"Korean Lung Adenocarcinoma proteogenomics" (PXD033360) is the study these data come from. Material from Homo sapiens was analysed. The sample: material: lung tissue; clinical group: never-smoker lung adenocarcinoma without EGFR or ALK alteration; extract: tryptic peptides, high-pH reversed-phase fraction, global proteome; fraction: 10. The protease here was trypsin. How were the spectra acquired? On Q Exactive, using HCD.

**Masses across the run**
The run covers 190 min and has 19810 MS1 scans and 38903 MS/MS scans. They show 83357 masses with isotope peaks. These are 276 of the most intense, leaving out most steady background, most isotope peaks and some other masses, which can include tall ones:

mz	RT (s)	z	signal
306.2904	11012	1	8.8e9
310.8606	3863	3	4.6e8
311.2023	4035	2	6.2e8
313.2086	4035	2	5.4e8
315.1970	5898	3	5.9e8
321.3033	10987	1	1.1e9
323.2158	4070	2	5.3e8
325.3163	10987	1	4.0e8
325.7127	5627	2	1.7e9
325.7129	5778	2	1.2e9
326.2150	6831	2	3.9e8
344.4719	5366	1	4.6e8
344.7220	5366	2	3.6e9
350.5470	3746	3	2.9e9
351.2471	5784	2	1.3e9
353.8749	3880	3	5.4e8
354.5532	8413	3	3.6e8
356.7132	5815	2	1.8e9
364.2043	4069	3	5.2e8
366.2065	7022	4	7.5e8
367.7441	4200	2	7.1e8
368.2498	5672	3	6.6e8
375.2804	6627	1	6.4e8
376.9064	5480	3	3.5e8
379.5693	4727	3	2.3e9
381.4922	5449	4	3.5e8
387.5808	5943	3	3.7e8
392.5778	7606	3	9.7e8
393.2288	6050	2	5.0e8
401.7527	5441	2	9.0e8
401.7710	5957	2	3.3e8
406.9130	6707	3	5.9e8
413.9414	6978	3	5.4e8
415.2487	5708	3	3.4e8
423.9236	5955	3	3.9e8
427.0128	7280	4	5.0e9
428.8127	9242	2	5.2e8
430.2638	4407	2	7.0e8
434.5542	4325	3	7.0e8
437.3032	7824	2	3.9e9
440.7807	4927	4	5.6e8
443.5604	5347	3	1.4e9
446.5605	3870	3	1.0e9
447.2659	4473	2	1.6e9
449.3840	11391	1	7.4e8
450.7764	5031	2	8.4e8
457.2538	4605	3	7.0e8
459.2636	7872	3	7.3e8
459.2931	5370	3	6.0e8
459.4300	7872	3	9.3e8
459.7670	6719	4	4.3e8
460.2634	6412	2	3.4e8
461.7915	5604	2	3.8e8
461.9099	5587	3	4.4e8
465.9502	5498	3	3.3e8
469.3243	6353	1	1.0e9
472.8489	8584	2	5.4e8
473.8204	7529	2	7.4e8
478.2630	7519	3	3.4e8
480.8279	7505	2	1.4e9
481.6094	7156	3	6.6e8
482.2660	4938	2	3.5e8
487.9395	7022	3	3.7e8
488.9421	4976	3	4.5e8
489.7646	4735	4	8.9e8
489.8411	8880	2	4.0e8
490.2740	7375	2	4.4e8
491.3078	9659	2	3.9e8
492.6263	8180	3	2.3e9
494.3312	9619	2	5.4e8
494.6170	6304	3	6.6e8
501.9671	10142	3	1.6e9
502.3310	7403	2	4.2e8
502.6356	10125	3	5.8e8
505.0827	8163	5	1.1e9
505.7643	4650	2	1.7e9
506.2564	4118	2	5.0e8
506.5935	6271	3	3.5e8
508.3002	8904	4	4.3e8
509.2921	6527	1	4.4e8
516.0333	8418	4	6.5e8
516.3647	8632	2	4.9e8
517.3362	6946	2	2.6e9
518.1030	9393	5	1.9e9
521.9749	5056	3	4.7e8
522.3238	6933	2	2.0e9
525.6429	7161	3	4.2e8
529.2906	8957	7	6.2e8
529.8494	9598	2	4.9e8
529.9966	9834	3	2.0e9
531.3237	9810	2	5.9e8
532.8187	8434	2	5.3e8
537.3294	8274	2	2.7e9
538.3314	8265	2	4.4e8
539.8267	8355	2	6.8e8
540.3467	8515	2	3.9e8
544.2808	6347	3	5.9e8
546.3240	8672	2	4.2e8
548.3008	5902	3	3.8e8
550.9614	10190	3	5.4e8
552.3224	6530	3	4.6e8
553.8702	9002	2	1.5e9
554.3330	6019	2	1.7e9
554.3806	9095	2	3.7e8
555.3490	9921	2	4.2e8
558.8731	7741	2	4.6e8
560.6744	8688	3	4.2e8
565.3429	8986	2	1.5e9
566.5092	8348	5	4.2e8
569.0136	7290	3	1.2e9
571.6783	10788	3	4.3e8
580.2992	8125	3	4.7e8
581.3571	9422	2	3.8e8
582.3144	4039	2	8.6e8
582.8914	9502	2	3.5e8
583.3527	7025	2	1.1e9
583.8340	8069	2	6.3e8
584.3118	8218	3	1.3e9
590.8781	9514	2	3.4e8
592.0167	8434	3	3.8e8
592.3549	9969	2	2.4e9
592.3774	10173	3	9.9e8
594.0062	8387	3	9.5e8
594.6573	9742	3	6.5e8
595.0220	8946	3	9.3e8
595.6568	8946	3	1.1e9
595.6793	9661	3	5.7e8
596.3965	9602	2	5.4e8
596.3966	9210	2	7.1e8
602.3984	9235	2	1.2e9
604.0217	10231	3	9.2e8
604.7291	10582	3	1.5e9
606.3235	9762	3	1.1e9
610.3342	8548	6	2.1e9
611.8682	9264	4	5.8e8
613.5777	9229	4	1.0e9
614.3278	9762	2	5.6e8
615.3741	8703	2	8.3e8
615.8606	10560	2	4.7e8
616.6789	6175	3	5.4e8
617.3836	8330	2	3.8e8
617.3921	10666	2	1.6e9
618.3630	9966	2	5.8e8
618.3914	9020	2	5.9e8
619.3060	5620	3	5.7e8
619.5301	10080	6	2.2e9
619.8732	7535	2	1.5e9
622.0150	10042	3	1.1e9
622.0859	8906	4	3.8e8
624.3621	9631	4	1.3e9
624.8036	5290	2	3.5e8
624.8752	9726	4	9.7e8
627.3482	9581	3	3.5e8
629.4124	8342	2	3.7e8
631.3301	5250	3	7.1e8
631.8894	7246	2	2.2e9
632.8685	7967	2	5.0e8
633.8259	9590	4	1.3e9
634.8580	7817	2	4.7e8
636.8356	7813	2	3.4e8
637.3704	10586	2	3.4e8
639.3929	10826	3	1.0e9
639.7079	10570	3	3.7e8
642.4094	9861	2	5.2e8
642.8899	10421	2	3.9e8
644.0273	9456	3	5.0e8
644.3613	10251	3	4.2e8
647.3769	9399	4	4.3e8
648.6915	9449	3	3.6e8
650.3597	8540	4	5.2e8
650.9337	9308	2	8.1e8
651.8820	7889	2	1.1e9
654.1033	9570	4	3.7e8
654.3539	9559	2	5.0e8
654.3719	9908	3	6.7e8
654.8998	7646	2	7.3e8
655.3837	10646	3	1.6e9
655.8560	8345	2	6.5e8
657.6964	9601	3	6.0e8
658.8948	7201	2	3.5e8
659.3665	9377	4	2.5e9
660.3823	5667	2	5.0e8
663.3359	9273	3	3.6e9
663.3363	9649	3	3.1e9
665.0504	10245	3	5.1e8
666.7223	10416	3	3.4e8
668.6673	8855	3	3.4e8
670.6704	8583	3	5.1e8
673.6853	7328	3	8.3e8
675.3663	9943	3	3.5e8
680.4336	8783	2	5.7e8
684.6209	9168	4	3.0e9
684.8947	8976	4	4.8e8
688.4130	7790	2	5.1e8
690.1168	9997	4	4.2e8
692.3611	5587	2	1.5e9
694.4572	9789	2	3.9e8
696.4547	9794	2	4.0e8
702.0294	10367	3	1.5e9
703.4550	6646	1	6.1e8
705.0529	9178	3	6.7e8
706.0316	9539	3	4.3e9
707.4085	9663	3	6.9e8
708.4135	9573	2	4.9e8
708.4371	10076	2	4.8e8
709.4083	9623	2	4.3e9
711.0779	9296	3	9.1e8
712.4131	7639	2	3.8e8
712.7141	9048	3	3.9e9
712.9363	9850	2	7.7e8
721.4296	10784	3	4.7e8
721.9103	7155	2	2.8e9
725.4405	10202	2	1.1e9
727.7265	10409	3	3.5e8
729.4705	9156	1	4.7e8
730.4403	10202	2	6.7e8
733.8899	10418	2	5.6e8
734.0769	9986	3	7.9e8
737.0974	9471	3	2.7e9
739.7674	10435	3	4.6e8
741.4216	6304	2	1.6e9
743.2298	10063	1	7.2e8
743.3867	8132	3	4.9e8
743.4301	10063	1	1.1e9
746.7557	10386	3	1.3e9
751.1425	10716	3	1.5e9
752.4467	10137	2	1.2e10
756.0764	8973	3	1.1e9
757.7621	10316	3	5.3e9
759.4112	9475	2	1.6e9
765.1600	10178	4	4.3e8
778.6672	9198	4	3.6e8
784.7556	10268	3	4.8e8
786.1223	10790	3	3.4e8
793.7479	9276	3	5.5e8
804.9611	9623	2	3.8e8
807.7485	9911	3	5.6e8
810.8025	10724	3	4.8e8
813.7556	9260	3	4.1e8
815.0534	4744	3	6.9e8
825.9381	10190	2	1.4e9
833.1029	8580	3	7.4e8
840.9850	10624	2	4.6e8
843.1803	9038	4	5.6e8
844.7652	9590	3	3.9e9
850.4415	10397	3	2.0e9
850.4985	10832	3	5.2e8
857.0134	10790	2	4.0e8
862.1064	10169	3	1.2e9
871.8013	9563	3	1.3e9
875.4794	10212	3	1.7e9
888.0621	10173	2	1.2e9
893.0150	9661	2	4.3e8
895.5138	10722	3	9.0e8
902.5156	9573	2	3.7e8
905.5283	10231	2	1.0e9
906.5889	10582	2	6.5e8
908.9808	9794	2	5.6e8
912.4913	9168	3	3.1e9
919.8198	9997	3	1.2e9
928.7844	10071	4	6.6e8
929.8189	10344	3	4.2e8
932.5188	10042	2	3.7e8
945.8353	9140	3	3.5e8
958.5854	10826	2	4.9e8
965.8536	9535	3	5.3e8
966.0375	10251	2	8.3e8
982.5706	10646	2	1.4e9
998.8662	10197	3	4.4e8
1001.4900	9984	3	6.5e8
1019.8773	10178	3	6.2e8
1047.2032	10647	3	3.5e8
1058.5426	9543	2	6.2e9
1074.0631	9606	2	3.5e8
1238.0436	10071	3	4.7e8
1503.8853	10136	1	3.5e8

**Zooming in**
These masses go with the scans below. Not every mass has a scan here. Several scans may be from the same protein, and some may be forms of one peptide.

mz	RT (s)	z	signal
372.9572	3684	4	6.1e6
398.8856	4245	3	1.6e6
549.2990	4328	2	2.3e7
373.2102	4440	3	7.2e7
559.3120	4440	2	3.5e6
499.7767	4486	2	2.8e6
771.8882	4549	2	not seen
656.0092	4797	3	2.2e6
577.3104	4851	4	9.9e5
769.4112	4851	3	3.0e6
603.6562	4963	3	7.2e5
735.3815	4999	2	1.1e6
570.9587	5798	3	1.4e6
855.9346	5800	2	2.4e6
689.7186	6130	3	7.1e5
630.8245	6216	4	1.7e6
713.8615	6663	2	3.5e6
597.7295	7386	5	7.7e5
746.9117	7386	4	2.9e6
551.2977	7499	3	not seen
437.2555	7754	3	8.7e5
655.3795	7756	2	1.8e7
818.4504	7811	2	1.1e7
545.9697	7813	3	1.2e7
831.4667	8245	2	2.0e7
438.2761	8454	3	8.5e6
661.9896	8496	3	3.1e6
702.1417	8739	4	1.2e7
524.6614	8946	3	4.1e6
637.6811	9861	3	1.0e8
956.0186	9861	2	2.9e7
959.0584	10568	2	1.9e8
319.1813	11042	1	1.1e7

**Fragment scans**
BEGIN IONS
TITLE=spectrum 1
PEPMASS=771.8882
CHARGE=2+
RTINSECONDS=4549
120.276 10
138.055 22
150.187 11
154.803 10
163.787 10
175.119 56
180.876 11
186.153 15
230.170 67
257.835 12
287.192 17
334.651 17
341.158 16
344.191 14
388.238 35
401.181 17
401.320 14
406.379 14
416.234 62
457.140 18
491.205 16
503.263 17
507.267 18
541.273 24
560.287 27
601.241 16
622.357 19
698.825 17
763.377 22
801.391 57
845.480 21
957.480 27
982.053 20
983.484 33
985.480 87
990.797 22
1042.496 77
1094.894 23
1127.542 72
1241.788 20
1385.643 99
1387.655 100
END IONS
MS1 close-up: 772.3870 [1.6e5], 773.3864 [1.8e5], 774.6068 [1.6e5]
Annotation: 175.119 is y1; 983.484 is y11; 1127.542 is y13; 287.192 is b1; 416.234 is b2; 503.263 is b3; 560.287 is b4; 801.391 is b7; 985.480 is b9; 1042.496 is b10; 541.273 is y6-NH3; 388.238 is a2; 957.480 is a9; 763.377 is parent-NH3²⁺; 230.170 is tag ion
Leading candidate: (+229.16)-GESGPSGP(+15.99)AGPTGAR, 70%
Source protein: Collagen alpha-1(I) chain (COL1A1, P02452), if the peptide is right

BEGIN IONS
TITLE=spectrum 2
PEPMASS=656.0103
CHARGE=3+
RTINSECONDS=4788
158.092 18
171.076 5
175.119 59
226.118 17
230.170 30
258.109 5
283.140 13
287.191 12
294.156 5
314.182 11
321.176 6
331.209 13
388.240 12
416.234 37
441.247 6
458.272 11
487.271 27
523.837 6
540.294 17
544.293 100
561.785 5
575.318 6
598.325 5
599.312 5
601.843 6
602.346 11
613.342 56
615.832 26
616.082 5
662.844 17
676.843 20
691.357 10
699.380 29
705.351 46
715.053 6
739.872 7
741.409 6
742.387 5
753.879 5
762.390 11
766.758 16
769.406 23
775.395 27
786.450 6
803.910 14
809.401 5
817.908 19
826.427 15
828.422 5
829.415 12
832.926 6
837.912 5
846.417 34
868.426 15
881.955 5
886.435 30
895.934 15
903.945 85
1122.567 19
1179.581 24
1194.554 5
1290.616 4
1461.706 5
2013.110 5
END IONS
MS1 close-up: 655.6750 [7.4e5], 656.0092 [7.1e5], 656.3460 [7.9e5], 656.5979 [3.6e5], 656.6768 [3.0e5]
Annotation: 175.119 is y1; 331.209 is y3; 613.342 is y6; 742.387 is y7; 829.415 is y8; 886.435 is y9; 662.844 is y13²⁺; 739.872 is y15²⁺; 775.395 is y16²⁺; 287.191 is b1; 416.234 is b2; 487.271 is b3; 544.293 is b4; 769.406 is b6; 826.427 is b7; 540.294 is b9²⁺; 676.843 is b12²⁺; 705.351 is b13²⁺; 753.879 is b14²⁺; 817.908 is b15²⁺; 846.417 is b16²⁺; 158.092 is y1-NH3; 314.182 is y3-NH3; 868.426 is y9-H2O; 1122.567 is y11-NH3; 561.785 is y11-NH3²⁺; 1179.581 is y12-NH3; 1461.706 is y15-NH3; 809.401 is b7-NH3; 837.912 is b16-NH3²⁺; 388.240 is a2; 741.409 is a6; 226.118 is int. PQ; 258.109 is int. EAG; 283.140 is int. GPQ; 230.170 is tag ion
Leading candidate: (+229.16)-GEAGPQGPRGSEGPQGVR as its M+1 isotope, 99%
Source protein: Collagen alpha-1(I) chain (COL1A1, P02452)

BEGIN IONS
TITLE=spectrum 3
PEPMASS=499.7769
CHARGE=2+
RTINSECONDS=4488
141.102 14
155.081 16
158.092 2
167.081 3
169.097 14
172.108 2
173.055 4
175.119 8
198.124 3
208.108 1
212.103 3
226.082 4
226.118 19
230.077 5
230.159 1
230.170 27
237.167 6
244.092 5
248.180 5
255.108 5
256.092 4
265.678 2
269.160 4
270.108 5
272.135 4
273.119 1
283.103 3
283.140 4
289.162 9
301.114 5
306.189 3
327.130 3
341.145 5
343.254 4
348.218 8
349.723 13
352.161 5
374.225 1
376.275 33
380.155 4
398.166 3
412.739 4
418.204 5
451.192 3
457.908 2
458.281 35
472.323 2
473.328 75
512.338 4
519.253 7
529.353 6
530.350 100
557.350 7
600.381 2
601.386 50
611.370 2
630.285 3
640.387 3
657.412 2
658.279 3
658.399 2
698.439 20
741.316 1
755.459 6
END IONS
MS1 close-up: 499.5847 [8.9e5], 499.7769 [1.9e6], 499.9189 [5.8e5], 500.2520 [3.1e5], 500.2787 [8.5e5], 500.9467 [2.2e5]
Annotation: 376.275 is y1; 473.328 is y2; 530.350 is y3; 601.386 is y4; 698.439 is y5; 349.723 is y5²⁺; 755.459 is y6; 173.055 is b2; 244.092 is b3; 301.114 is b4; 398.166 is b5; 512.338 is y3-H2O; 226.082 is b3-H2O; 283.103 is b4-H2O; 380.155 is b5-H2O; 451.192 is b6-H2O; 273.119 is a4; 141.102 is int. PA-CO; 155.081 is int. GP; 169.097 is int. PA; 226.118 is int. AGP; 283.140 is int. GPAG; 341.145 is int. DAGP; 230.170 is tag ion
Leading candidate: GDAGPAGPK(+229.16), 99%
Source protein: Collagen alpha-1(I) chain (COL1A1, P02452)

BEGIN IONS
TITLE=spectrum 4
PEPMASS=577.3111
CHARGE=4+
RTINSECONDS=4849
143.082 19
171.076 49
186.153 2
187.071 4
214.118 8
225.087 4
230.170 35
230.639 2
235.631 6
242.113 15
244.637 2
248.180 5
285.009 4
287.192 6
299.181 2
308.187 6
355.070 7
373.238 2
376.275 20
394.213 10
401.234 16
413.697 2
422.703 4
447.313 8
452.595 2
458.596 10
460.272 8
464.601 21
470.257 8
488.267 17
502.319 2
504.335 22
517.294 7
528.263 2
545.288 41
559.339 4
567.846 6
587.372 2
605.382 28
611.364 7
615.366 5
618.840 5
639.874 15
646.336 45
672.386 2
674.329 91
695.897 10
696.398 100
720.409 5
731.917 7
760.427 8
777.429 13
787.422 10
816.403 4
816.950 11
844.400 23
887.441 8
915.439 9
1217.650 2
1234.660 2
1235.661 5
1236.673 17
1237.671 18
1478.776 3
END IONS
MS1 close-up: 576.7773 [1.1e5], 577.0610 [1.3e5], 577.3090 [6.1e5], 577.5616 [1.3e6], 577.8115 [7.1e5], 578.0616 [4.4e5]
Annotation: 376.275 is y1; 447.313 is y2; 504.335 is y3; 605.382 is y4; 720.409 is y5; 777.429 is y6; 567.846 is y7²⁺; 611.364 is y8²⁺; 639.874 is y9²⁺; 696.398 is y10²⁺; 464.601 is y10³⁺; 731.917 is y11²⁺; 760.427 is y12²⁺; 816.950 is y13²⁺; 287.192 is b1; 401.234 is b2; 488.267 is b3; 545.288 is b4; 674.329 is b5; 844.400 is b7; 915.439 is b8; 587.372 is y4-H2O; 559.339 is y7-NH3²⁺; 470.257 is b3-H2O; 528.263 is b4-NH3; 373.238 is a2; 460.272 is a3; 517.294 is a4; 646.336 is a5; 816.403 is a7; 887.441 is a8; 143.082 is int. P(+15.99)G-CO; 171.076 is int. P(+15.99)G; 187.071 is int. GE; 242.113 is int. P(+15.99)GA; 502.319 is int. GSK(+229.16); 615.366 is int. P(+15.99)GSK(+229.16); 672.386 is int. P(+15.99)GSK(+229.16)G; 230.170 is tag ion
Leading candidate: (+229.16)-GNSGEP(+15.99)GAP(+15.99)GSK(+229.16)GDTGAK(+229.16), 90%
Source protein: Collagen alpha-1(I) chain (COL1A1, P02452)

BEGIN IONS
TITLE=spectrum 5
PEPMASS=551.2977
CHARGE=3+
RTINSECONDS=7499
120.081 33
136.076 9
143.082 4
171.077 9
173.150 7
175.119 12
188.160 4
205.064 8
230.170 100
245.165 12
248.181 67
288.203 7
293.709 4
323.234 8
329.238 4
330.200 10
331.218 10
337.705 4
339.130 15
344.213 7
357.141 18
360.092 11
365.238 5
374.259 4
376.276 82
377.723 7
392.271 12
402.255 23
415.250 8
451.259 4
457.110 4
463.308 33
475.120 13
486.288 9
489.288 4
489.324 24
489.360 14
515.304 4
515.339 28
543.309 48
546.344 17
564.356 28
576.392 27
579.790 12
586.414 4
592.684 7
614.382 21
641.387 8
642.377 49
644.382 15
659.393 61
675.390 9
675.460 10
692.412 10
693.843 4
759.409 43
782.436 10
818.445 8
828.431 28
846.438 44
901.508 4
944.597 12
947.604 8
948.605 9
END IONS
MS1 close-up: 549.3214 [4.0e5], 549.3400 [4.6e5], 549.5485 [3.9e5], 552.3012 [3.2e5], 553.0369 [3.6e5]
Annotation: 376.276 is y1; 489.324 is y2; 245.165 is y2²⁺; 546.344 is y3; 659.393 is y4; 330.200 is y4²⁺; 415.250 is b2; 486.288 is b3; 543.309 is b4; 642.377 is b5; 846.438 is b7; 641.387 is y4-H2O; 782.436 is b7-CH4SO; 828.431 is b7-H2O; 614.382 is a5; 818.445 is a7; 120.081 is immonium F; 230.170 is tag ion
Leading candidate: (+229.16)-GQAGVM(+15.99)GFP(+15.99)GP(+15.99)K(+229.16), 90%
Source protein: Collagen alpha-1(I) chain (COL1A1, P02452)

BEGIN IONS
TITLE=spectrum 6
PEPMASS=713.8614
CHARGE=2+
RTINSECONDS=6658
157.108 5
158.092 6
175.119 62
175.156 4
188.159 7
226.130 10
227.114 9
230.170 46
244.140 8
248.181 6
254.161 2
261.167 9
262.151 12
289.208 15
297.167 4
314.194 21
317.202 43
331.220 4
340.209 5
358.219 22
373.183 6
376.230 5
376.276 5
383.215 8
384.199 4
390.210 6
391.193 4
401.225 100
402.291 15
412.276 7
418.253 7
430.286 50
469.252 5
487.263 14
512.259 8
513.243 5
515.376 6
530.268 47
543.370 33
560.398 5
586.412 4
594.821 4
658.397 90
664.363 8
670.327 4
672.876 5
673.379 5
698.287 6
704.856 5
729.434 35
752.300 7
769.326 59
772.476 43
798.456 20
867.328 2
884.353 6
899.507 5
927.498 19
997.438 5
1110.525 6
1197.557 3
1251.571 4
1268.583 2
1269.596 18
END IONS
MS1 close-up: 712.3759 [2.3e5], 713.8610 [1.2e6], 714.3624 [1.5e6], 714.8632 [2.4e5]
Annotation: 175.119 is y1; 331.220 is y2; 418.253 is y3; 698.287 is y5; 769.326 is y6; 884.353 is y7; 997.438 is y8; 1110.525 is y9; 317.202 is b1; 430.286 is b2; 543.370 is b3; 658.397 is b4; 729.434 is b5; 157.108 is y1-H2O; 158.092 is y1-NH3; 314.194 is y2-NH3; 401.225 is y3-NH3; 530.268 is y4-NH3; 752.300 is y6-NH3; 867.328 is y7-NH3; 412.276 is b2-H2O; 289.208 is a1; 402.291 is a2; 515.376 is a3; 704.856 is parent-H2O²⁺; 226.130 is int. SR-H2O; 244.140 is int. SR; 373.183 is int. ESR; 230.170 is tag ion
Leading candidate: (+229.16)-SLLDAC(+47.98)ESRR, 90%
Source protein: Spectrin beta chain, non-erythrocytic 1 (SPTBN1, Q01082)

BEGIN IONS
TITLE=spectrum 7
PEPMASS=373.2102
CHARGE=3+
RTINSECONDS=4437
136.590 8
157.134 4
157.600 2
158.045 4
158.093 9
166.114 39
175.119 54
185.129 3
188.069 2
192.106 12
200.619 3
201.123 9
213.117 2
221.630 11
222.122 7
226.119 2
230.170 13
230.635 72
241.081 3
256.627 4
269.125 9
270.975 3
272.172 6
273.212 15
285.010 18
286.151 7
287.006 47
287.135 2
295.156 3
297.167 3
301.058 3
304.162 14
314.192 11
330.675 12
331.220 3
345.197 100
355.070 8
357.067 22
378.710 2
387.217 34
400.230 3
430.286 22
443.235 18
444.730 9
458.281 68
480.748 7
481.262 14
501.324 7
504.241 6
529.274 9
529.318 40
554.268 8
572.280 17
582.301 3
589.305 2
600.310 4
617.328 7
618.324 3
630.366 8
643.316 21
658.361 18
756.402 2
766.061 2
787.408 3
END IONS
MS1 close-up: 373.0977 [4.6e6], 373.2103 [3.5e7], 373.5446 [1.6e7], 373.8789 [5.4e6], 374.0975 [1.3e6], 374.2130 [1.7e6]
Annotation: 175.119 is y1; 331.220 is y2; 166.114 is y2²⁺; 230.635 is y3²⁺; 589.305 is y4; 295.156 is y4²⁺; 330.675 is y5²⁺; 387.217 is y6²⁺; 345.197 is b1; 458.281 is b2; 529.318 is b3; 658.361 is b4; 787.408 is b5; 158.093 is y1-NH3; 314.192 is y2-NH3; 157.600 is y2-NH3²⁺; 443.235 is y3-NH3; 221.630 is y3-H2O²⁺; 222.122 is y3-NH3²⁺; 572.280 is y4-NH3; 286.151 is y4-H2O²⁺; 643.316 is y5-NH3; 756.402 is y6-NH3; 430.286 is a2; 501.324 is a3; 630.366 is a4; 157.134 is int. LA-CO; 185.129 is int. LA; 230.170 is tag ion
Leading candidate: (+229.16)-DLAEERR, 99%
Source protein: Spectrin beta chain, non-erythrocytic 1 (SPTBN1, Q01082)

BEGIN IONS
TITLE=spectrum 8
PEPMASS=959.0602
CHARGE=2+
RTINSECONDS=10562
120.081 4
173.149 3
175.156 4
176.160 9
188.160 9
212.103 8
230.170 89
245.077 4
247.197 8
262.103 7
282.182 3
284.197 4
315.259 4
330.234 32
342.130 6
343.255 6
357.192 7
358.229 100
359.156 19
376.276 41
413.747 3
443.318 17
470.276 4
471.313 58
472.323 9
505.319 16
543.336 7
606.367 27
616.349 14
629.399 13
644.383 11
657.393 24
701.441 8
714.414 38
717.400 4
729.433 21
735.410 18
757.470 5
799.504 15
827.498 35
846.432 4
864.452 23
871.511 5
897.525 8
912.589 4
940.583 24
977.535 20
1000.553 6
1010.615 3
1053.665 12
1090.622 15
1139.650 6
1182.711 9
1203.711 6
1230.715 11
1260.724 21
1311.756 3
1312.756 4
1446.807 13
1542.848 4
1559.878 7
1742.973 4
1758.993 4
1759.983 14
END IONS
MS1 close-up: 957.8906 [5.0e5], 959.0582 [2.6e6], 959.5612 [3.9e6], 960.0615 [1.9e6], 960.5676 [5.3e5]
Annotation: 376.276 is y1; 505.319 is y2; 606.367 is y3; 735.410 is y4; 864.452 is y5; 977.535 is y6; 1090.622 is y7; 1203.711 is y8; 1260.724 is y9; 1446.807 is y10; 1559.878 is y11; 358.229 is b1; 471.313 is b2; 657.393 is b3; 714.414 is b4; 827.498 is b5; 940.583 is b6; 1053.665 is b7; 1182.711 is b8; 1311.756 is b9; 717.400 is y4-H2O; 330.234 is a1; 443.318 is a2; 629.399 is a3; 799.504 is a5; 912.589 is a6; 284.197 is int. GLL; 357.192 is int. LWG; 470.276 is int. LWGL; 230.170 is tag ion; 1312.756 is b9 13C
Leading candidate: (+229.16)-QLWGLLIEETEK(+229.16), 99%
Source protein: Spectrin beta chain, non-erythrocytic 1 (SPTBN1, Q01082)

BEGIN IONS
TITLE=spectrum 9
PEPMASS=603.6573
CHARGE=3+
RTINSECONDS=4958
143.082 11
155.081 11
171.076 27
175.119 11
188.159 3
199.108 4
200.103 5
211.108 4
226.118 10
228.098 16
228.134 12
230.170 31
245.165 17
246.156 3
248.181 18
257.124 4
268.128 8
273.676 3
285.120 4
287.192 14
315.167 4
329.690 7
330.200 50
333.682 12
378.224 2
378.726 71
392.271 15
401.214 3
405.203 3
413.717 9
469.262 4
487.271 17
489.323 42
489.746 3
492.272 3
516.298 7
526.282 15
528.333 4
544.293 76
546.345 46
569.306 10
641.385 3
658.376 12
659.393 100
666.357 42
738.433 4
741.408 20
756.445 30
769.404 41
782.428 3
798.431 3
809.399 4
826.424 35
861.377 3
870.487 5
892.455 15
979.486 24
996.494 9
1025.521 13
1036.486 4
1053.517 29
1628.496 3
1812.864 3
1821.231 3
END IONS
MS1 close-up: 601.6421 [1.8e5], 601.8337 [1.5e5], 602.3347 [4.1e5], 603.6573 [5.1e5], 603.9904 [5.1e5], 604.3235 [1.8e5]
Annotation: 489.323 is y2; 245.165 is y2²⁺; 546.345 is y3; 273.676 is y3²⁺; 659.393 is y4; 330.200 is y4²⁺; 756.445 is y5; 378.726 is y5²⁺; 870.487 is y7; 492.272 is y8²⁺; 287.192 is b1; 487.271 is b3; 544.293 is b4; 769.404 is b6; 826.424 is b7; 996.494 is b9; 1053.517 is b10; 528.333 is y3-H2O; 641.385 is y4-H2O; 469.262 is b3-H2O; 526.282 is b4-H2O; 809.399 is b7-NH3; 1036.486 is b10-NH3; 516.298 is a4; 741.408 is a6; 798.431 is a7; 1025.521 is a10; 143.082 is int. GP(+15.99)-CO; 155.081 is int. GP; 171.076 is int. GP(+15.99); 211.108 is int. PP(+15.99); 226.118 is int. PQ; 228.098 is int. GP(+15.99)G; 268.128 is int. GPP(+15.99); 285.120 is int. GP(+15.99)GG; 230.170 is tag ion
Leading candidate: (+229.16)-GP(+15.99)SGPQGP(+15.99)GGPP(+15.99)GP(+15.99)K(+229.16), 75%
Source protein: Collagen alpha-1(I) chain (COL1A1, P02452), if the peptide is right

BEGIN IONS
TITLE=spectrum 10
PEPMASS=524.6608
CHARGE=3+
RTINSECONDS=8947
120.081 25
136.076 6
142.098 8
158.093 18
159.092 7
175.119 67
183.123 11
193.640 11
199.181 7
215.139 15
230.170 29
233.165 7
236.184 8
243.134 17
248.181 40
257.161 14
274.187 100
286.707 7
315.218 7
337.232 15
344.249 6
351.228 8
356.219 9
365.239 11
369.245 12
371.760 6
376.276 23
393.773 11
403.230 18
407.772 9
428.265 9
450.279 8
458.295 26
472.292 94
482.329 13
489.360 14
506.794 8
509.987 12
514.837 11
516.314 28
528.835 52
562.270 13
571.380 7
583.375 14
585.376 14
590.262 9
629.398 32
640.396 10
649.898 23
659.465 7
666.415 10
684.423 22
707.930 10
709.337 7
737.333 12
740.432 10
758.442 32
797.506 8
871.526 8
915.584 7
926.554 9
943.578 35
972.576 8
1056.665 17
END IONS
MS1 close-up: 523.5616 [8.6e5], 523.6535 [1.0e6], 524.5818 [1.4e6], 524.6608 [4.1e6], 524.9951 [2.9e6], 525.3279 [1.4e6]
Annotation: 175.119 is y1; 274.187 is y2; 403.230 is y3; 516.314 is y4; 629.398 is y5; 758.442 is y6; 871.526 is y7; 972.576 is y8; 193.640 is b1²⁺; 351.228 is b4²⁺; 407.772 is b5²⁺; 943.578 is b6; 472.292 is b6²⁺; 1056.665 is b7; 528.835 is b7²⁺; 585.376 is b8²⁺; 649.898 is b9²⁺; 158.093 is y1-NH3; 257.161 is y2-NH3; 740.432 is y6-H2O; 482.329 is b2-NH3; 583.375 is b3-NH3; 684.423 is b4-NH3; 797.506 is b5-NH3; 926.554 is b6-NH3; 915.584 is a6; 215.139 is int. LT; 243.134 is int. LE; 356.219 is int. LEL; 230.170 is tag ion
Leading candidate: (+229.16)-RLTTLELLEVR, 99%
Source protein: Spectrin beta chain, non-erythrocytic 1 (SPTBN1, Q01082)

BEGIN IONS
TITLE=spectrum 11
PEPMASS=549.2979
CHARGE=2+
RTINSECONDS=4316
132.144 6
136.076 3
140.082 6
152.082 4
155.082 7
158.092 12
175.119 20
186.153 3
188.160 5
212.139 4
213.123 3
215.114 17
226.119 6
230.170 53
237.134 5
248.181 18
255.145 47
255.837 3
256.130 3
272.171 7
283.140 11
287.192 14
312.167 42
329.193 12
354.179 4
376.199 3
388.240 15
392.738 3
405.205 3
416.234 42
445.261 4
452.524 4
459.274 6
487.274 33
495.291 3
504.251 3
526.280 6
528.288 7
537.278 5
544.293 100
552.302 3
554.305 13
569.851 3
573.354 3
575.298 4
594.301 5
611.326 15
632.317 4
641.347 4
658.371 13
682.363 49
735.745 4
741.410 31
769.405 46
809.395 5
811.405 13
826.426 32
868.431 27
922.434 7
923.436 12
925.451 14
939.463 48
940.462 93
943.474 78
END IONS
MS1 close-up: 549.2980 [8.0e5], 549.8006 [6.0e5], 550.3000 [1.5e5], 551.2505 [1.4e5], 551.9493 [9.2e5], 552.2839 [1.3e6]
Annotation: 175.119 is y1; 272.171 is y2; 329.193 is y3; 554.305 is y5; 611.326 is y6; 682.363 is y7; 811.405 is y8; 287.192 is b1; 416.234 is b2; 487.274 is b3; 544.293 is b4; 641.347 is b5; 769.405 is b6; 826.426 is b7; 158.092 is y1-NH3; 255.145 is y2-NH3; 312.167 is y3-NH3; 537.278 is y5-NH3; 594.301 is y6-NH3; 526.280 is b4-H2O; 809.395 is b7-NH3; 388.240 is a2; 459.274 is a3; 741.410 is a6; 155.082 is int. GP; 226.119 is int. PQ; 283.140 is int. GPQ; 354.179 is int. AGPQ; 230.170 is tag ion
Leading candidate: (+229.16)-GEAGPQGPR, 99%
Source protein: Collagen alpha-1(I) chain (COL1A1, P02452)

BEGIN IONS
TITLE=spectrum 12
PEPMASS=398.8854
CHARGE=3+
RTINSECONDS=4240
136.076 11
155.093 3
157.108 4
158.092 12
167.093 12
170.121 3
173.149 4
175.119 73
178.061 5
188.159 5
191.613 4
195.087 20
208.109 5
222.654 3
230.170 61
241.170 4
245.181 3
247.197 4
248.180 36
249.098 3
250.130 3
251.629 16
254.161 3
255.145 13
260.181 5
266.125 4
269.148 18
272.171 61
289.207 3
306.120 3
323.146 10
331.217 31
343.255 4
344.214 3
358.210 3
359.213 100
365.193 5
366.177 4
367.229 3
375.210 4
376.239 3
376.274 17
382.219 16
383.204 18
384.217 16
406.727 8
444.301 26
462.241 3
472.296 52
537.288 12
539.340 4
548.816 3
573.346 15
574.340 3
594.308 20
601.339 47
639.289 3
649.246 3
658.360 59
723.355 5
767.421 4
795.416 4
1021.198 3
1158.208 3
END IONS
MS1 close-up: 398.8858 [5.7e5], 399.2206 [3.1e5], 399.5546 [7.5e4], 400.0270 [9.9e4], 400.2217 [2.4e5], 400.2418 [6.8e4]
Annotation: 175.119 is y1; 272.171 is y2; 537.288 is y4; 269.148 is y4²⁺; 594.308 is y5; 723.355 is y6; 359.213 is b1; 472.296 is b2; 601.339 is b3; 658.360 is b4; 795.416 is b5; 462.241 is b6²⁺; 157.108 is y1-H2O; 158.092 is y1-NH3; 254.161 is y2-H2O; 255.145 is y2-NH3; 382.219 is y3-H2O; 383.204 is y3-NH3; 331.217 is a1; 444.301 is a2; 573.346 is a3; 767.421 is a5; 167.093 is int. GH-CO; 195.087 is int. GH; 266.125 is int. HQ; 323.146 is int. GHQ; 230.170 is tag ion
Leading candidate: (+229.16)-EIQ(+0.98)GHQPR, 99%
Source protein: Spectrin beta chain, non-erythrocytic 1 (SPTBN1, Q01082)

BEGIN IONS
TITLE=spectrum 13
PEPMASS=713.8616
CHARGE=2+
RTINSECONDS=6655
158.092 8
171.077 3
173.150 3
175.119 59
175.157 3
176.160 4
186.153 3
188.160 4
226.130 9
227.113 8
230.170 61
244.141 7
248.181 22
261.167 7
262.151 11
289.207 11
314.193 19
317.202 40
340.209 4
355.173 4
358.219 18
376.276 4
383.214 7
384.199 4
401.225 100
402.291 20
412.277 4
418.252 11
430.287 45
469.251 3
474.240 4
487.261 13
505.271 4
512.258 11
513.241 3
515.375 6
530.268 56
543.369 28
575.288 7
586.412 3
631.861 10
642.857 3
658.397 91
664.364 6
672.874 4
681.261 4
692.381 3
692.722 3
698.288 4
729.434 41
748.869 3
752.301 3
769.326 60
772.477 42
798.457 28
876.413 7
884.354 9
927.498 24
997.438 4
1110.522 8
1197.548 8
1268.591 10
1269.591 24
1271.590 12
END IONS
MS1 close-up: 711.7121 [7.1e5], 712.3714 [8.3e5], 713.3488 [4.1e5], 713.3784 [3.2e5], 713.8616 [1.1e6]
Same precursor as scan 6 and at about the same time. The peaks in common include that scan's b5, y1, y3, y5, y6, y7, y8 and y9.
Annotation: 175.119 is y1; 418.252 is y3; 698.288 is y5; 769.326 is y6; 884.354 is y7; 997.438 is y8; 1110.522 is y9; 317.202 is b1; 430.287 is b2; 543.369 is b3; 658.397 is b4; 729.434 is b5; 158.092 is y1-NH3; 314.193 is y2-NH3; 401.225 is y3-NH3; 530.268 is y4-NH3; 681.261 is y5-NH3; 752.301 is y6-NH3; 412.277 is b2-H2O; 289.207 is a1; 402.291 is a2; 515.375 is a3; 226.130 is int. SR-H2O; 244.141 is int. SR; 230.170 is tag ion
Leading candidate: (+229.16)-SLLDAC(+47.98)ESRR, 90%
Source protein: Spectrin beta chain, non-erythrocytic 1 (SPTBN1, Q01082)

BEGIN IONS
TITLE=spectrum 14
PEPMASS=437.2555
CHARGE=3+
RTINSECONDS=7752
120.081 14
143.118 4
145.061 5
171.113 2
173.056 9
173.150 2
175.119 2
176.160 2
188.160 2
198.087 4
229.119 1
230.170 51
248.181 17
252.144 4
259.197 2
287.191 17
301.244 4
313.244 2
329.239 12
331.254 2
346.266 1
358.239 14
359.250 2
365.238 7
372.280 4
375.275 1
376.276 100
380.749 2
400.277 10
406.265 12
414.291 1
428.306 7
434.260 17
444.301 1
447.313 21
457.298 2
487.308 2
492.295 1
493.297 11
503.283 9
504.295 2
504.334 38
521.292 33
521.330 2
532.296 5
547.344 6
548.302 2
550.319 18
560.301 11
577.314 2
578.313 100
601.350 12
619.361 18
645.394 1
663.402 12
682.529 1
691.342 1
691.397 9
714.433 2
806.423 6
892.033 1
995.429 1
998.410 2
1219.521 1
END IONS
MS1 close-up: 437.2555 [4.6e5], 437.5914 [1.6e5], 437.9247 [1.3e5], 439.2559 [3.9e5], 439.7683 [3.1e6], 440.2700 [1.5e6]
Annotation: 376.276 is y1; 447.313 is y2; 504.334 is y3; 619.361 is y4; 287.191 is b1; 434.260 is b2; 521.292 is b3; 578.313 is b4; 691.397 is b5; 806.423 is b6; 359.250 is y1-NH3; 487.308 is y3-NH3; 601.350 is y4-H2O; 714.433 is y5-H2O; 503.283 is b3-H2O; 560.301 is b4-H2O; 259.197 is a1; 406.265 is a2; 493.297 is a3; 550.319 is a4; 663.402 is a5; 143.118 is int. GL-CO; 145.061 is int. SG; 171.113 is int. GL; 173.056 is int. DG; 229.119 is int. LD; 120.081 is immonium F; 230.170 is tag ion
Leading candidate: (+229.16)-GFSGLDGAK(+229.16), 99%
Source protein: Collagen alpha-1(I) chain (COL1A1, P02452)

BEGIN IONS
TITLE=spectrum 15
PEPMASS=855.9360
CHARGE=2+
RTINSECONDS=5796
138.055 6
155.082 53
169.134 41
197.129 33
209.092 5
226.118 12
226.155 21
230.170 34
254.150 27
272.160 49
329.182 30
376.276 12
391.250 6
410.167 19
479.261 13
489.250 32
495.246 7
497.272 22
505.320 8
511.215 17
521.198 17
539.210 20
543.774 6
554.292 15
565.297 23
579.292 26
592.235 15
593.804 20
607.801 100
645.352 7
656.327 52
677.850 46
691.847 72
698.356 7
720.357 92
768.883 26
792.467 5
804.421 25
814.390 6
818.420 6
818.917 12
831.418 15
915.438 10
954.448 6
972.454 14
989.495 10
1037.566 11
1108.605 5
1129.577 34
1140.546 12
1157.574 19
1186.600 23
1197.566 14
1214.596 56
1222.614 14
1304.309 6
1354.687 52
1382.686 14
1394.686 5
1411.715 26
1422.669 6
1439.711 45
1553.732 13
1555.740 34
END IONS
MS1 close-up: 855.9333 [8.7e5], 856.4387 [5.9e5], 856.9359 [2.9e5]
Annotation: 272.160 is y3; 329.182 is y4; 497.272 is y6; 554.292 is y7; 1222.614 is y14; 489.250 is b3; 645.352 is b4; 831.418 is b6; 495.246 is b8²⁺; 543.774 is b9²⁺; 1157.574 is b10; 579.292 is b10²⁺; 1214.596 is b11; 607.801 is b11²⁺; 656.327 is b12²⁺; 1382.686 is b13; 691.847 is b13²⁺; 1439.711 is b14; 720.357 is b14²⁺; 768.883 is b15²⁺; 818.420 is b16²⁺; 254.150 is y3-H2O; 814.390 is b6-NH3; 915.438 is b7-NH3; 972.454 is b8-NH3; 1140.546 is b10-NH3; 1197.566 is b11-NH3; 1422.669 is b14-NH3; 1129.577 is a10; 1186.600 is a11; 1354.687 is a13; 1411.715 is a14; 155.082 is int. GP; 169.134 is int. PV-CO; 197.129 is int. PV; 226.118 is int. GPA; 230.170 is tag ion
Leading candidate: (+229.16)-SGDRGETGPAGPAGPVG, 99%
Source protein: Collagen alpha-1(I) chain (COL1A1, P02452)

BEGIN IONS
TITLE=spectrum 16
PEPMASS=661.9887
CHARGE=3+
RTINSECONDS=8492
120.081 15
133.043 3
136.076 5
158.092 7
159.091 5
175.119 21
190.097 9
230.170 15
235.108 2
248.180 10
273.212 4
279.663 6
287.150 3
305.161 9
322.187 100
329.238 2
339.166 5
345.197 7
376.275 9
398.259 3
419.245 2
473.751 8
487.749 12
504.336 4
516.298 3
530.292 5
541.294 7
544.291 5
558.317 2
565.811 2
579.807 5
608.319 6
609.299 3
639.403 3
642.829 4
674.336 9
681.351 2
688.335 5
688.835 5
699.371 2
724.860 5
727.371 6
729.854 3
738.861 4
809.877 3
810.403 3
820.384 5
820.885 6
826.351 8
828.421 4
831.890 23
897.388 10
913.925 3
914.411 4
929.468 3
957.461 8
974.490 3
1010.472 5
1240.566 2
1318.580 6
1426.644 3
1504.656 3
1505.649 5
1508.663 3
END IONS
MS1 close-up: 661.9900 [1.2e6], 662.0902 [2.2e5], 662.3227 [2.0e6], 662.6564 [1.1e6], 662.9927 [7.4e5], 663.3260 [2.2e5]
Annotation: 175.119 is y1; 322.187 is y2; 609.299 is y5; 826.351 is y7; 897.388 is y8; 1010.472 is y9; 1240.566 is y11; 1426.644 is y12; 820.384 is y14²⁺; 345.197 is b1; 558.317 is b3; 279.663 is b3²⁺; 974.490 is b6; 487.749 is b6²⁺; 544.291 is b7²⁺; 579.807 is b8²⁺; 608.319 is b9²⁺; 688.335 is b10²⁺; 738.861 is b11²⁺; 831.890 is b13²⁺; 158.092 is y1-NH3; 305.161 is y2-NH3; 541.294 is b3-NH3; 727.371 is b4-NH3; 828.421 is b5-NH3; 957.461 is b6-NH3; 729.854 is b11-H2O²⁺; 120.081 is immonium F; 133.043 is immonium C(cam); 159.091 is immonium W; 230.170 is tag ion; 688.835 is b10²⁺ 13C; 820.885 is y14²⁺ 13C
Leading candidate: (+229.16)-DGRWTELAGC(+57.02)TADFR, 99%
Source protein: Vesicular integral-membrane protein VIP36 (LMAN2, Q12907)

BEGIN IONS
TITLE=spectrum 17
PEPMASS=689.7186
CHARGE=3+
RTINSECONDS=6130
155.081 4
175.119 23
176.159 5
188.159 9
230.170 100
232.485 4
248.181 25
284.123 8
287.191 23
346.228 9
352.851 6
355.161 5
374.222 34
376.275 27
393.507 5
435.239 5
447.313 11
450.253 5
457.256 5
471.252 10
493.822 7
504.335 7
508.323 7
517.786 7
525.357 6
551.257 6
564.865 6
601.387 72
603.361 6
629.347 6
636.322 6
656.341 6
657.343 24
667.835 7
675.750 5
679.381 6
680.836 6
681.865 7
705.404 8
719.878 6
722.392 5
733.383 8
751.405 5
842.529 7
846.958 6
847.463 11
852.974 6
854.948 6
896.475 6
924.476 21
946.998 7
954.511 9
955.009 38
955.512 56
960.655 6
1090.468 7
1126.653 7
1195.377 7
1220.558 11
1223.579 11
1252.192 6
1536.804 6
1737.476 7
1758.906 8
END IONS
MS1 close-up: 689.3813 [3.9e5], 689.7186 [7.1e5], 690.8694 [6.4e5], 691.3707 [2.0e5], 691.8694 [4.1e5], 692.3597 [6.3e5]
Annotation: 376.275 is y1; 447.313 is y2; 504.335 is y3; 601.387 is y4; 842.529 is y7; 705.404 is y13²⁺; 846.958 is y16²⁺; 287.191 is b1; 374.222 is b2; 657.343 is b5; 471.252 is b8²⁺; 733.383 is b14²⁺; 924.476 is b8-NH3; 667.835 is b13-H2O²⁺; 346.228 is a2; 629.347 is a5; 284.123 is int. PGE; 355.161 is int. PGEA; 230.170 is tag ion; 847.463 is y16²⁺ 13C
Leading candidate: (+229.16)-GSPGEAGRPGEAGLPGAK(+229.16) as its M+1 isotope, 99%
Source protein: Collagen alpha-1(I) chain (COL1A1, P02452)

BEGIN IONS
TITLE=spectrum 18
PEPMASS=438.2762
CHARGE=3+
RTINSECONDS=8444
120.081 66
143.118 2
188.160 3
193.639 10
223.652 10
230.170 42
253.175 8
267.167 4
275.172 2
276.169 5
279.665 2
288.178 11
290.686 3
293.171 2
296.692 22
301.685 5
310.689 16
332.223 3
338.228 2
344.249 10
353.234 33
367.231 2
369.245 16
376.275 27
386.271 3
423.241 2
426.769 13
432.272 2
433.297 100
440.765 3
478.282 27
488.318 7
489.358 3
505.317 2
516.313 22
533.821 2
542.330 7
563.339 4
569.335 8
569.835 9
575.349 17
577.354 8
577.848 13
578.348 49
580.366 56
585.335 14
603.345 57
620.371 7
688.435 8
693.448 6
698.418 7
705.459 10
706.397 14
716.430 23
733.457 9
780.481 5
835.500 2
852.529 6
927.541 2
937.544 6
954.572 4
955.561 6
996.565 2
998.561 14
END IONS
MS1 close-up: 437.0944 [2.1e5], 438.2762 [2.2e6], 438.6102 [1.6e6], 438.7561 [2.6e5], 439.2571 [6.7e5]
Annotation: 376.275 is y1; 433.297 is y2; 580.366 is y3; 290.686 is y3²⁺; 693.448 is y4; 780.481 is y5; 927.541 is y6; 386.271 is b1; 193.639 is b1²⁺; 620.371 is b3; 310.689 is b3²⁺; 733.457 is b4; 367.231 is b4²⁺; 440.765 is b5²⁺; 937.544 is b6; 563.339 is y3-NH3; 516.313 is b2-NH3; 603.345 is b3-NH3; 301.685 is b3-H2O²⁺; 716.430 is b4-NH3; 705.459 is a4; 432.272 is parent-H2O³⁺; 120.081 is immonium F; 230.170 is tag ion
Leading candidate: (+229.16)-RFSLFGK(+229.16), 95%
Source protein: Spectrin beta chain, non-erythrocytic 1 (SPTBN1, Q01082) (or a close relative)

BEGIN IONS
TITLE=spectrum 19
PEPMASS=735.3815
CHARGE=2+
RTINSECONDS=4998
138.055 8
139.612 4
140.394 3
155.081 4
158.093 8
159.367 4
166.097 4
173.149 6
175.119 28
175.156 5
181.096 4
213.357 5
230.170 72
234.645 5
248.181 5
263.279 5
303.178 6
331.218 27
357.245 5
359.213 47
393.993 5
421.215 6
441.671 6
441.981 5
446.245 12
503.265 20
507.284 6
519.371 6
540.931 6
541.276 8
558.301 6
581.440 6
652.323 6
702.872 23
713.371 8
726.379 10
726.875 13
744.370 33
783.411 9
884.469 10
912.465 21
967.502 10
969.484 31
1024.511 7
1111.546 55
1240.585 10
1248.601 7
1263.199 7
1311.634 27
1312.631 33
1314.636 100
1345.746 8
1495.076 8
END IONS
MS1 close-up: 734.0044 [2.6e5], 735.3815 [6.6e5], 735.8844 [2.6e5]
Annotation: 175.119 is y1; 303.178 is y3; 558.301 is y6; 726.379 is y8; 783.411 is y9; 967.502 is y11; 1024.511 is y12; 1111.546 is y13; 359.213 is b1; 446.245 is b2; 503.265 is b3; 744.370 is b6; 912.465 is b8; 969.484 is b9; 158.093 is y1-NH3; 541.276 is y6-NH3; 331.218 is a1; 884.469 is a8; 726.875 is parent-NH3²⁺; 155.081 is int. GP; 230.170 is tag ion
Leading candidate: (+229.16)-ESGPSGPAGPTGAR, 99%
Source protein: Collagen alpha-1(I) chain (COL1A1, P02452)

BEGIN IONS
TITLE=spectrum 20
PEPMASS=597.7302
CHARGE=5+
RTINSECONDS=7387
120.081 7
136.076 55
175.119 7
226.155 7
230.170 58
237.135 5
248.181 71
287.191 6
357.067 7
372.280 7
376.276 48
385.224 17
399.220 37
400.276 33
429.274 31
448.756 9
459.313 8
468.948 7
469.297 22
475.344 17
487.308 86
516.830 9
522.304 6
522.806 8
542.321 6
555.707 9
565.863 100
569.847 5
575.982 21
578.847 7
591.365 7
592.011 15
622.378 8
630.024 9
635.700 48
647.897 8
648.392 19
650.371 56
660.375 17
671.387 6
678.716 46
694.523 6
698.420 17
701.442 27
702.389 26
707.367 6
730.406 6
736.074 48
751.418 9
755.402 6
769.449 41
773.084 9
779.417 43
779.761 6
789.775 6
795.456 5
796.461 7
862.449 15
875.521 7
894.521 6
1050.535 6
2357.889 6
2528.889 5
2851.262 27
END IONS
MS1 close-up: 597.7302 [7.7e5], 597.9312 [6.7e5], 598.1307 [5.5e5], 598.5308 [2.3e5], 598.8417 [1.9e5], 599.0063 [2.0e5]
Annotation: 376.276 is y1; 475.344 is y2; 701.442 is y4; 429.274 is y5²⁺; 522.304 is y7²⁺; 578.847 is y8²⁺; 671.387 is y10²⁺; 769.449 is y12²⁺; 635.700 is y15³⁺; 678.716 is y16³⁺; 702.389 is y17³⁺; 736.074 is y18³⁺; 862.449 is y21³⁺; 287.191 is b1; 400.276 is b2; 487.308 is b3; 650.371 is b4; 779.417 is b5; 569.847 is y8-H2O²⁺; 469.297 is b3-H2O; 372.280 is a2; 459.313 is a3; 622.378 is a4; 751.418 is a5; 136.076 is immonium Y; 230.170 is tag ion; 522.806 is y7²⁺ 13C
Leading candidate: (+229.16)-GLSYETAENPRPVGQLADRPEVK(+229.16), 99%
Source protein: Reticulon-1 (RTN1, Q16799)

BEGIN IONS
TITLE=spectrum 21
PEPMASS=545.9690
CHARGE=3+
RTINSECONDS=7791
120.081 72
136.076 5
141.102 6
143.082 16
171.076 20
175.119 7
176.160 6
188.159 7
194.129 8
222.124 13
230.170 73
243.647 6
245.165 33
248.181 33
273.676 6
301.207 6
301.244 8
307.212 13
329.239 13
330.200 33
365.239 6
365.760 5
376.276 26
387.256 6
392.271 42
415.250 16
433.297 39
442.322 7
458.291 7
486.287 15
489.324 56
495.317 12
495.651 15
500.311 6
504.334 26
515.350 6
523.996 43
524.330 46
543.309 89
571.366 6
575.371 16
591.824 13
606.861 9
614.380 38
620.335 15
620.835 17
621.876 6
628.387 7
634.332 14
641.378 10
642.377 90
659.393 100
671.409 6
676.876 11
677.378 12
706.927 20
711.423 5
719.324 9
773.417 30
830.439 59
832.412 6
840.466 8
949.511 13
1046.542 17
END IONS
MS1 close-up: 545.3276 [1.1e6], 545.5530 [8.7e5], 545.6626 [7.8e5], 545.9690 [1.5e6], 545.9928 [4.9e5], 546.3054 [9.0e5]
Compared with scan 5, this peptide measures about 15.99 Da lighter. Recurring here: that scan's b3, b4, b5, y1, y2, y2²⁺, y4 and y4²⁺. Shifted by that mass: scan 5's b7 to 830.439.
Annotation: 376.276 is y1; 489.324 is y2; 245.165 is y2²⁺; 273.676 is y3²⁺; 659.393 is y4; 330.200 is y4²⁺; 415.250 is b2; 486.287 is b3; 543.309 is b4; 642.377 is b5; 773.417 is b6; 830.439 is b7; 641.378 is y4-H2O; 387.256 is a2; 458.291 is a3; 614.380 is a5; 143.082 is int. P(+15.99)G-CO; 171.076 is int. P(+15.99)G; 120.081 is immonium F; 230.170 is tag ion
Leading candidate: (+229.16)-GQAGVMGFP(+15.99)GP(+15.99)K(+229.16), 90%
Source protein: Collagen alpha-1(I) chain (COL1A1, P02452)

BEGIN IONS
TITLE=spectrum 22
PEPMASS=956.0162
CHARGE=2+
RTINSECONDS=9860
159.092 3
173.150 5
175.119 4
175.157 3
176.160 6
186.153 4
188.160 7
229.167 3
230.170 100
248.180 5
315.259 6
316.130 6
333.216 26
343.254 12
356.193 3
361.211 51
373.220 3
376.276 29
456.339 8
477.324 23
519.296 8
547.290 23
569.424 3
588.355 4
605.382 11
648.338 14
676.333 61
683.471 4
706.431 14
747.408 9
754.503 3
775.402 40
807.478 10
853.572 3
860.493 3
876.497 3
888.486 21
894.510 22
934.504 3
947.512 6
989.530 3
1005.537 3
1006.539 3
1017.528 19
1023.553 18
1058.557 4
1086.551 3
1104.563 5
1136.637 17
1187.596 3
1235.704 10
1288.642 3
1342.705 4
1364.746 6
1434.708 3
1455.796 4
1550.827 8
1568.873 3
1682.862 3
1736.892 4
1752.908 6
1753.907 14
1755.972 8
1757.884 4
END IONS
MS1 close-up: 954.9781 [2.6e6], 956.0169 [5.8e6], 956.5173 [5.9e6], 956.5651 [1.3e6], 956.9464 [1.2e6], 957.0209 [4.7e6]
Annotation: 376.276 is y1; 477.324 is y2; 605.382 is y3; 706.431 is y4; 807.478 is y5; 894.510 is y6; 1023.553 is y7; 1136.637 is y8; 1235.704 is y9; 1364.746 is y10; 1550.827 is y11; 361.211 is b1; 547.290 is b2; 676.333 is b3; 775.402 is b4; 888.486 is b5; 1017.528 is b6; 1104.563 is b7; 1434.708 is b10; 588.355 is y3-NH3; 876.497 is y6-H2O; 1005.537 is y7-H2O; 1086.551 is b7-H2O; 1187.596 is b8-H2O; 1288.642 is b9-H2O; 333.216 is a1; 519.296 is a2; 648.338 is a3; 747.408 is a4; 860.493 is a5; 989.530 is a6; 947.512 is parent-NH3²⁺; 316.130 is int. WE; 159.092 is immonium W; 230.170 is tag ion; 1006.539 is y7-H2O 13C
Leading candidate: (+229.16)-MWEVLESTTQTK(+229.16), 99%
Source protein: Spectrin beta chain, non-erythrocytic 1 (SPTBN1, Q01082)

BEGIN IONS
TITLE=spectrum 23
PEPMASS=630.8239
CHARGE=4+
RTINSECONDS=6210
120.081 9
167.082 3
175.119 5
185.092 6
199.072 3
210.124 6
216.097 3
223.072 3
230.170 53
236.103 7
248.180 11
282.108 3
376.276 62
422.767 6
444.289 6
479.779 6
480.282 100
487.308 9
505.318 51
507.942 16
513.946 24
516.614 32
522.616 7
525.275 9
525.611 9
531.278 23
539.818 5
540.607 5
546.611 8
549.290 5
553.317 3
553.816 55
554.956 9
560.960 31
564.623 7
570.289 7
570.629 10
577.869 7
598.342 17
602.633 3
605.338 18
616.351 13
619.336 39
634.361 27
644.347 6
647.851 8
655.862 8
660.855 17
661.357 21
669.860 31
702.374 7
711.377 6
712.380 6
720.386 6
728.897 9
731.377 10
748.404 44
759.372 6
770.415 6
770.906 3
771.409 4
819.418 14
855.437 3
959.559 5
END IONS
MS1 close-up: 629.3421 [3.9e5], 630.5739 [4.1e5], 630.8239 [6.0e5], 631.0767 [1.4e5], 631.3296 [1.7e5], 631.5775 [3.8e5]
Annotation: 376.276 is y1; 505.318 is y2; 634.361 is y3; 748.404 is y4; 422.767 is b3²⁺; 959.559 is b4; 480.282 is b4²⁺; 553.816 is b5²⁺; 619.336 is b6²⁺; 669.860 is b7²⁺; 720.386 is b8²⁺; 487.308 is y2-H2O; 616.351 is y3-H2O; 731.377 is y4-NH3; 660.855 is b7-H2O²⁺; 711.377 is b8-H2O²⁺; 120.081 is immonium F; 230.170 is tag ion; 661.357 is b7-H2O²⁺ 13C
Leading candidate: (+229.16)-K(+229.16)QEDFMTTM(+15.99)DANEEK(+229.16), 90%
Source protein: Spectrin beta chain, non-erythrocytic 1 (SPTBN1, Q01082)

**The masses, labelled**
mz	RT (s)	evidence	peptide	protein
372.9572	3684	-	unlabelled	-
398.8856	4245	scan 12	(+229.16)-EIQ(+0.98)GHQPR	SPTBN1
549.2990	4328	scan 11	(+229.16)-GEAGPQGPR	COL1A1
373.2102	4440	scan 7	(+229.16)-DLAEERR	SPTBN1
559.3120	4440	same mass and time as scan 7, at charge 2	(+229.16)-DLAEERR	SPTBN1
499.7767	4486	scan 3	GDAGPAGPK(+229.16)	COL1A1
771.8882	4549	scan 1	(+229.16)-GESGPSGP(+15.99)AGPTGAR (uncertain)	COL1A1, if the peptide is right
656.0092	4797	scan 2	(+229.16)-GEAGPQGPRGSEGPQGVR as its M+1 isotope	COL1A1
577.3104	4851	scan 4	(+229.16)-GNSGEP(+15.99)GAP(+15.99)GSK(+229.16)GDTGAK(+229.16)	COL1A1
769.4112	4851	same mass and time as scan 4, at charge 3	(+229.16)-GNSGEP(+15.99)GAP(+15.99)GSK(+229.16)GDTGAK(+229.16)	COL1A1
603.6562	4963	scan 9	(+229.16)-GP(+15.99)SGPQGP(+15.99)GGPP(+15.99)GP(+15.99)K(+229.16) (uncertain)	COL1A1, if the peptide is right
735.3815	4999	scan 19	(+229.16)-ESGPSGPAGPTGAR	COL1A1
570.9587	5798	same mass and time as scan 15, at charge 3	(+229.16)-SGDRGETGPAGPAGPVG	COL1A1
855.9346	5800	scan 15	(+229.16)-SGDRGETGPAGPAGPVG	COL1A1
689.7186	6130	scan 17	(+229.16)-GSPGEAGRPGEAGLPGAK(+229.16) as its M+1 isotope	COL1A1
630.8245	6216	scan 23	(+229.16)-K(+229.16)QEDFMTTM(+15.99)DANEEK(+229.16)	SPTBN1
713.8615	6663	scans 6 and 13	(+229.16)-SLLDAC(+47.98)ESRR	SPTBN1
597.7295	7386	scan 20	(+229.16)-GLSYETAENPRPVGQLADRPEVK(+229.16)	RTN1
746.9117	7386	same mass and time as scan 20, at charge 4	(+229.16)-GLSYETAENPRPVGQLADRPEVK(+229.16)	RTN1
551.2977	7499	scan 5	(+229.16)-GQAGVM(+15.99)GFP(+15.99)GP(+15.99)K(+229.16)	COL1A1
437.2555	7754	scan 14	(+229.16)-GFSGLDGAK(+229.16)	COL1A1
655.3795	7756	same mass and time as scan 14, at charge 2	(+229.16)-GFSGLDGAK(+229.16)	COL1A1
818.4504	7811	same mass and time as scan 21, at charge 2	(+229.16)-GQAGVMGFP(+15.99)GP(+15.99)K(+229.16)	COL1A1
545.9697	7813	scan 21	(+229.16)-GQAGVMGFP(+15.99)GP(+15.99)K(+229.16)	COL1A1
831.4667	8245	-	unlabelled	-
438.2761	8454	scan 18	(+229.16)-RFSLFGK(+229.16)	SPTBN1 (or a close relative)
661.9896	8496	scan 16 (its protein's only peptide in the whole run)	(+229.16)-DGRWTELAGC(+57.02)TADFR	LMAN2 (rests on one peptide)
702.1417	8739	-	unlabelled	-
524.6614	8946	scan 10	(+229.16)-RLTTLELLEVR	SPTBN1
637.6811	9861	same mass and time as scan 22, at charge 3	(+229.16)-MWEVLESTTQTK(+229.16)	SPTBN1
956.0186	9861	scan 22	(+229.16)-MWEVLESTTQTK(+229.16)	SPTBN1
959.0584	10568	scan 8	(+229.16)-QLWGLLIEETEK(+229.16)	SPTBN1
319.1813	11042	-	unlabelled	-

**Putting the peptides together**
- Scans 2, 3, 4, 5, 11, 14, 15, 17, 19 and 21: 9 peptides of Collagen alpha-1(I) chain (COL1A1, P02452). These scans cover residues 269-286, 353-370, 431-448, 521-538, 575-586, 783-796 and 1063-1079 of its 1464 residues. Scans 1 and 9 may belong here too.
- Scans 6, 7, 8, 10, 12, 13, 18, 22 and 23: 8 peptides of Spectrin beta chain, non-erythrocytic 1 (SPTBN1, Q01082). These scans cover residues 1210-1224, 1361-1372, 1533-1540, 1572-1583, 1685-1691, 1895-1904, 2078-2088 and 2356-2362 of its 2364 residues. 1 of the peptides could also come from a close relative.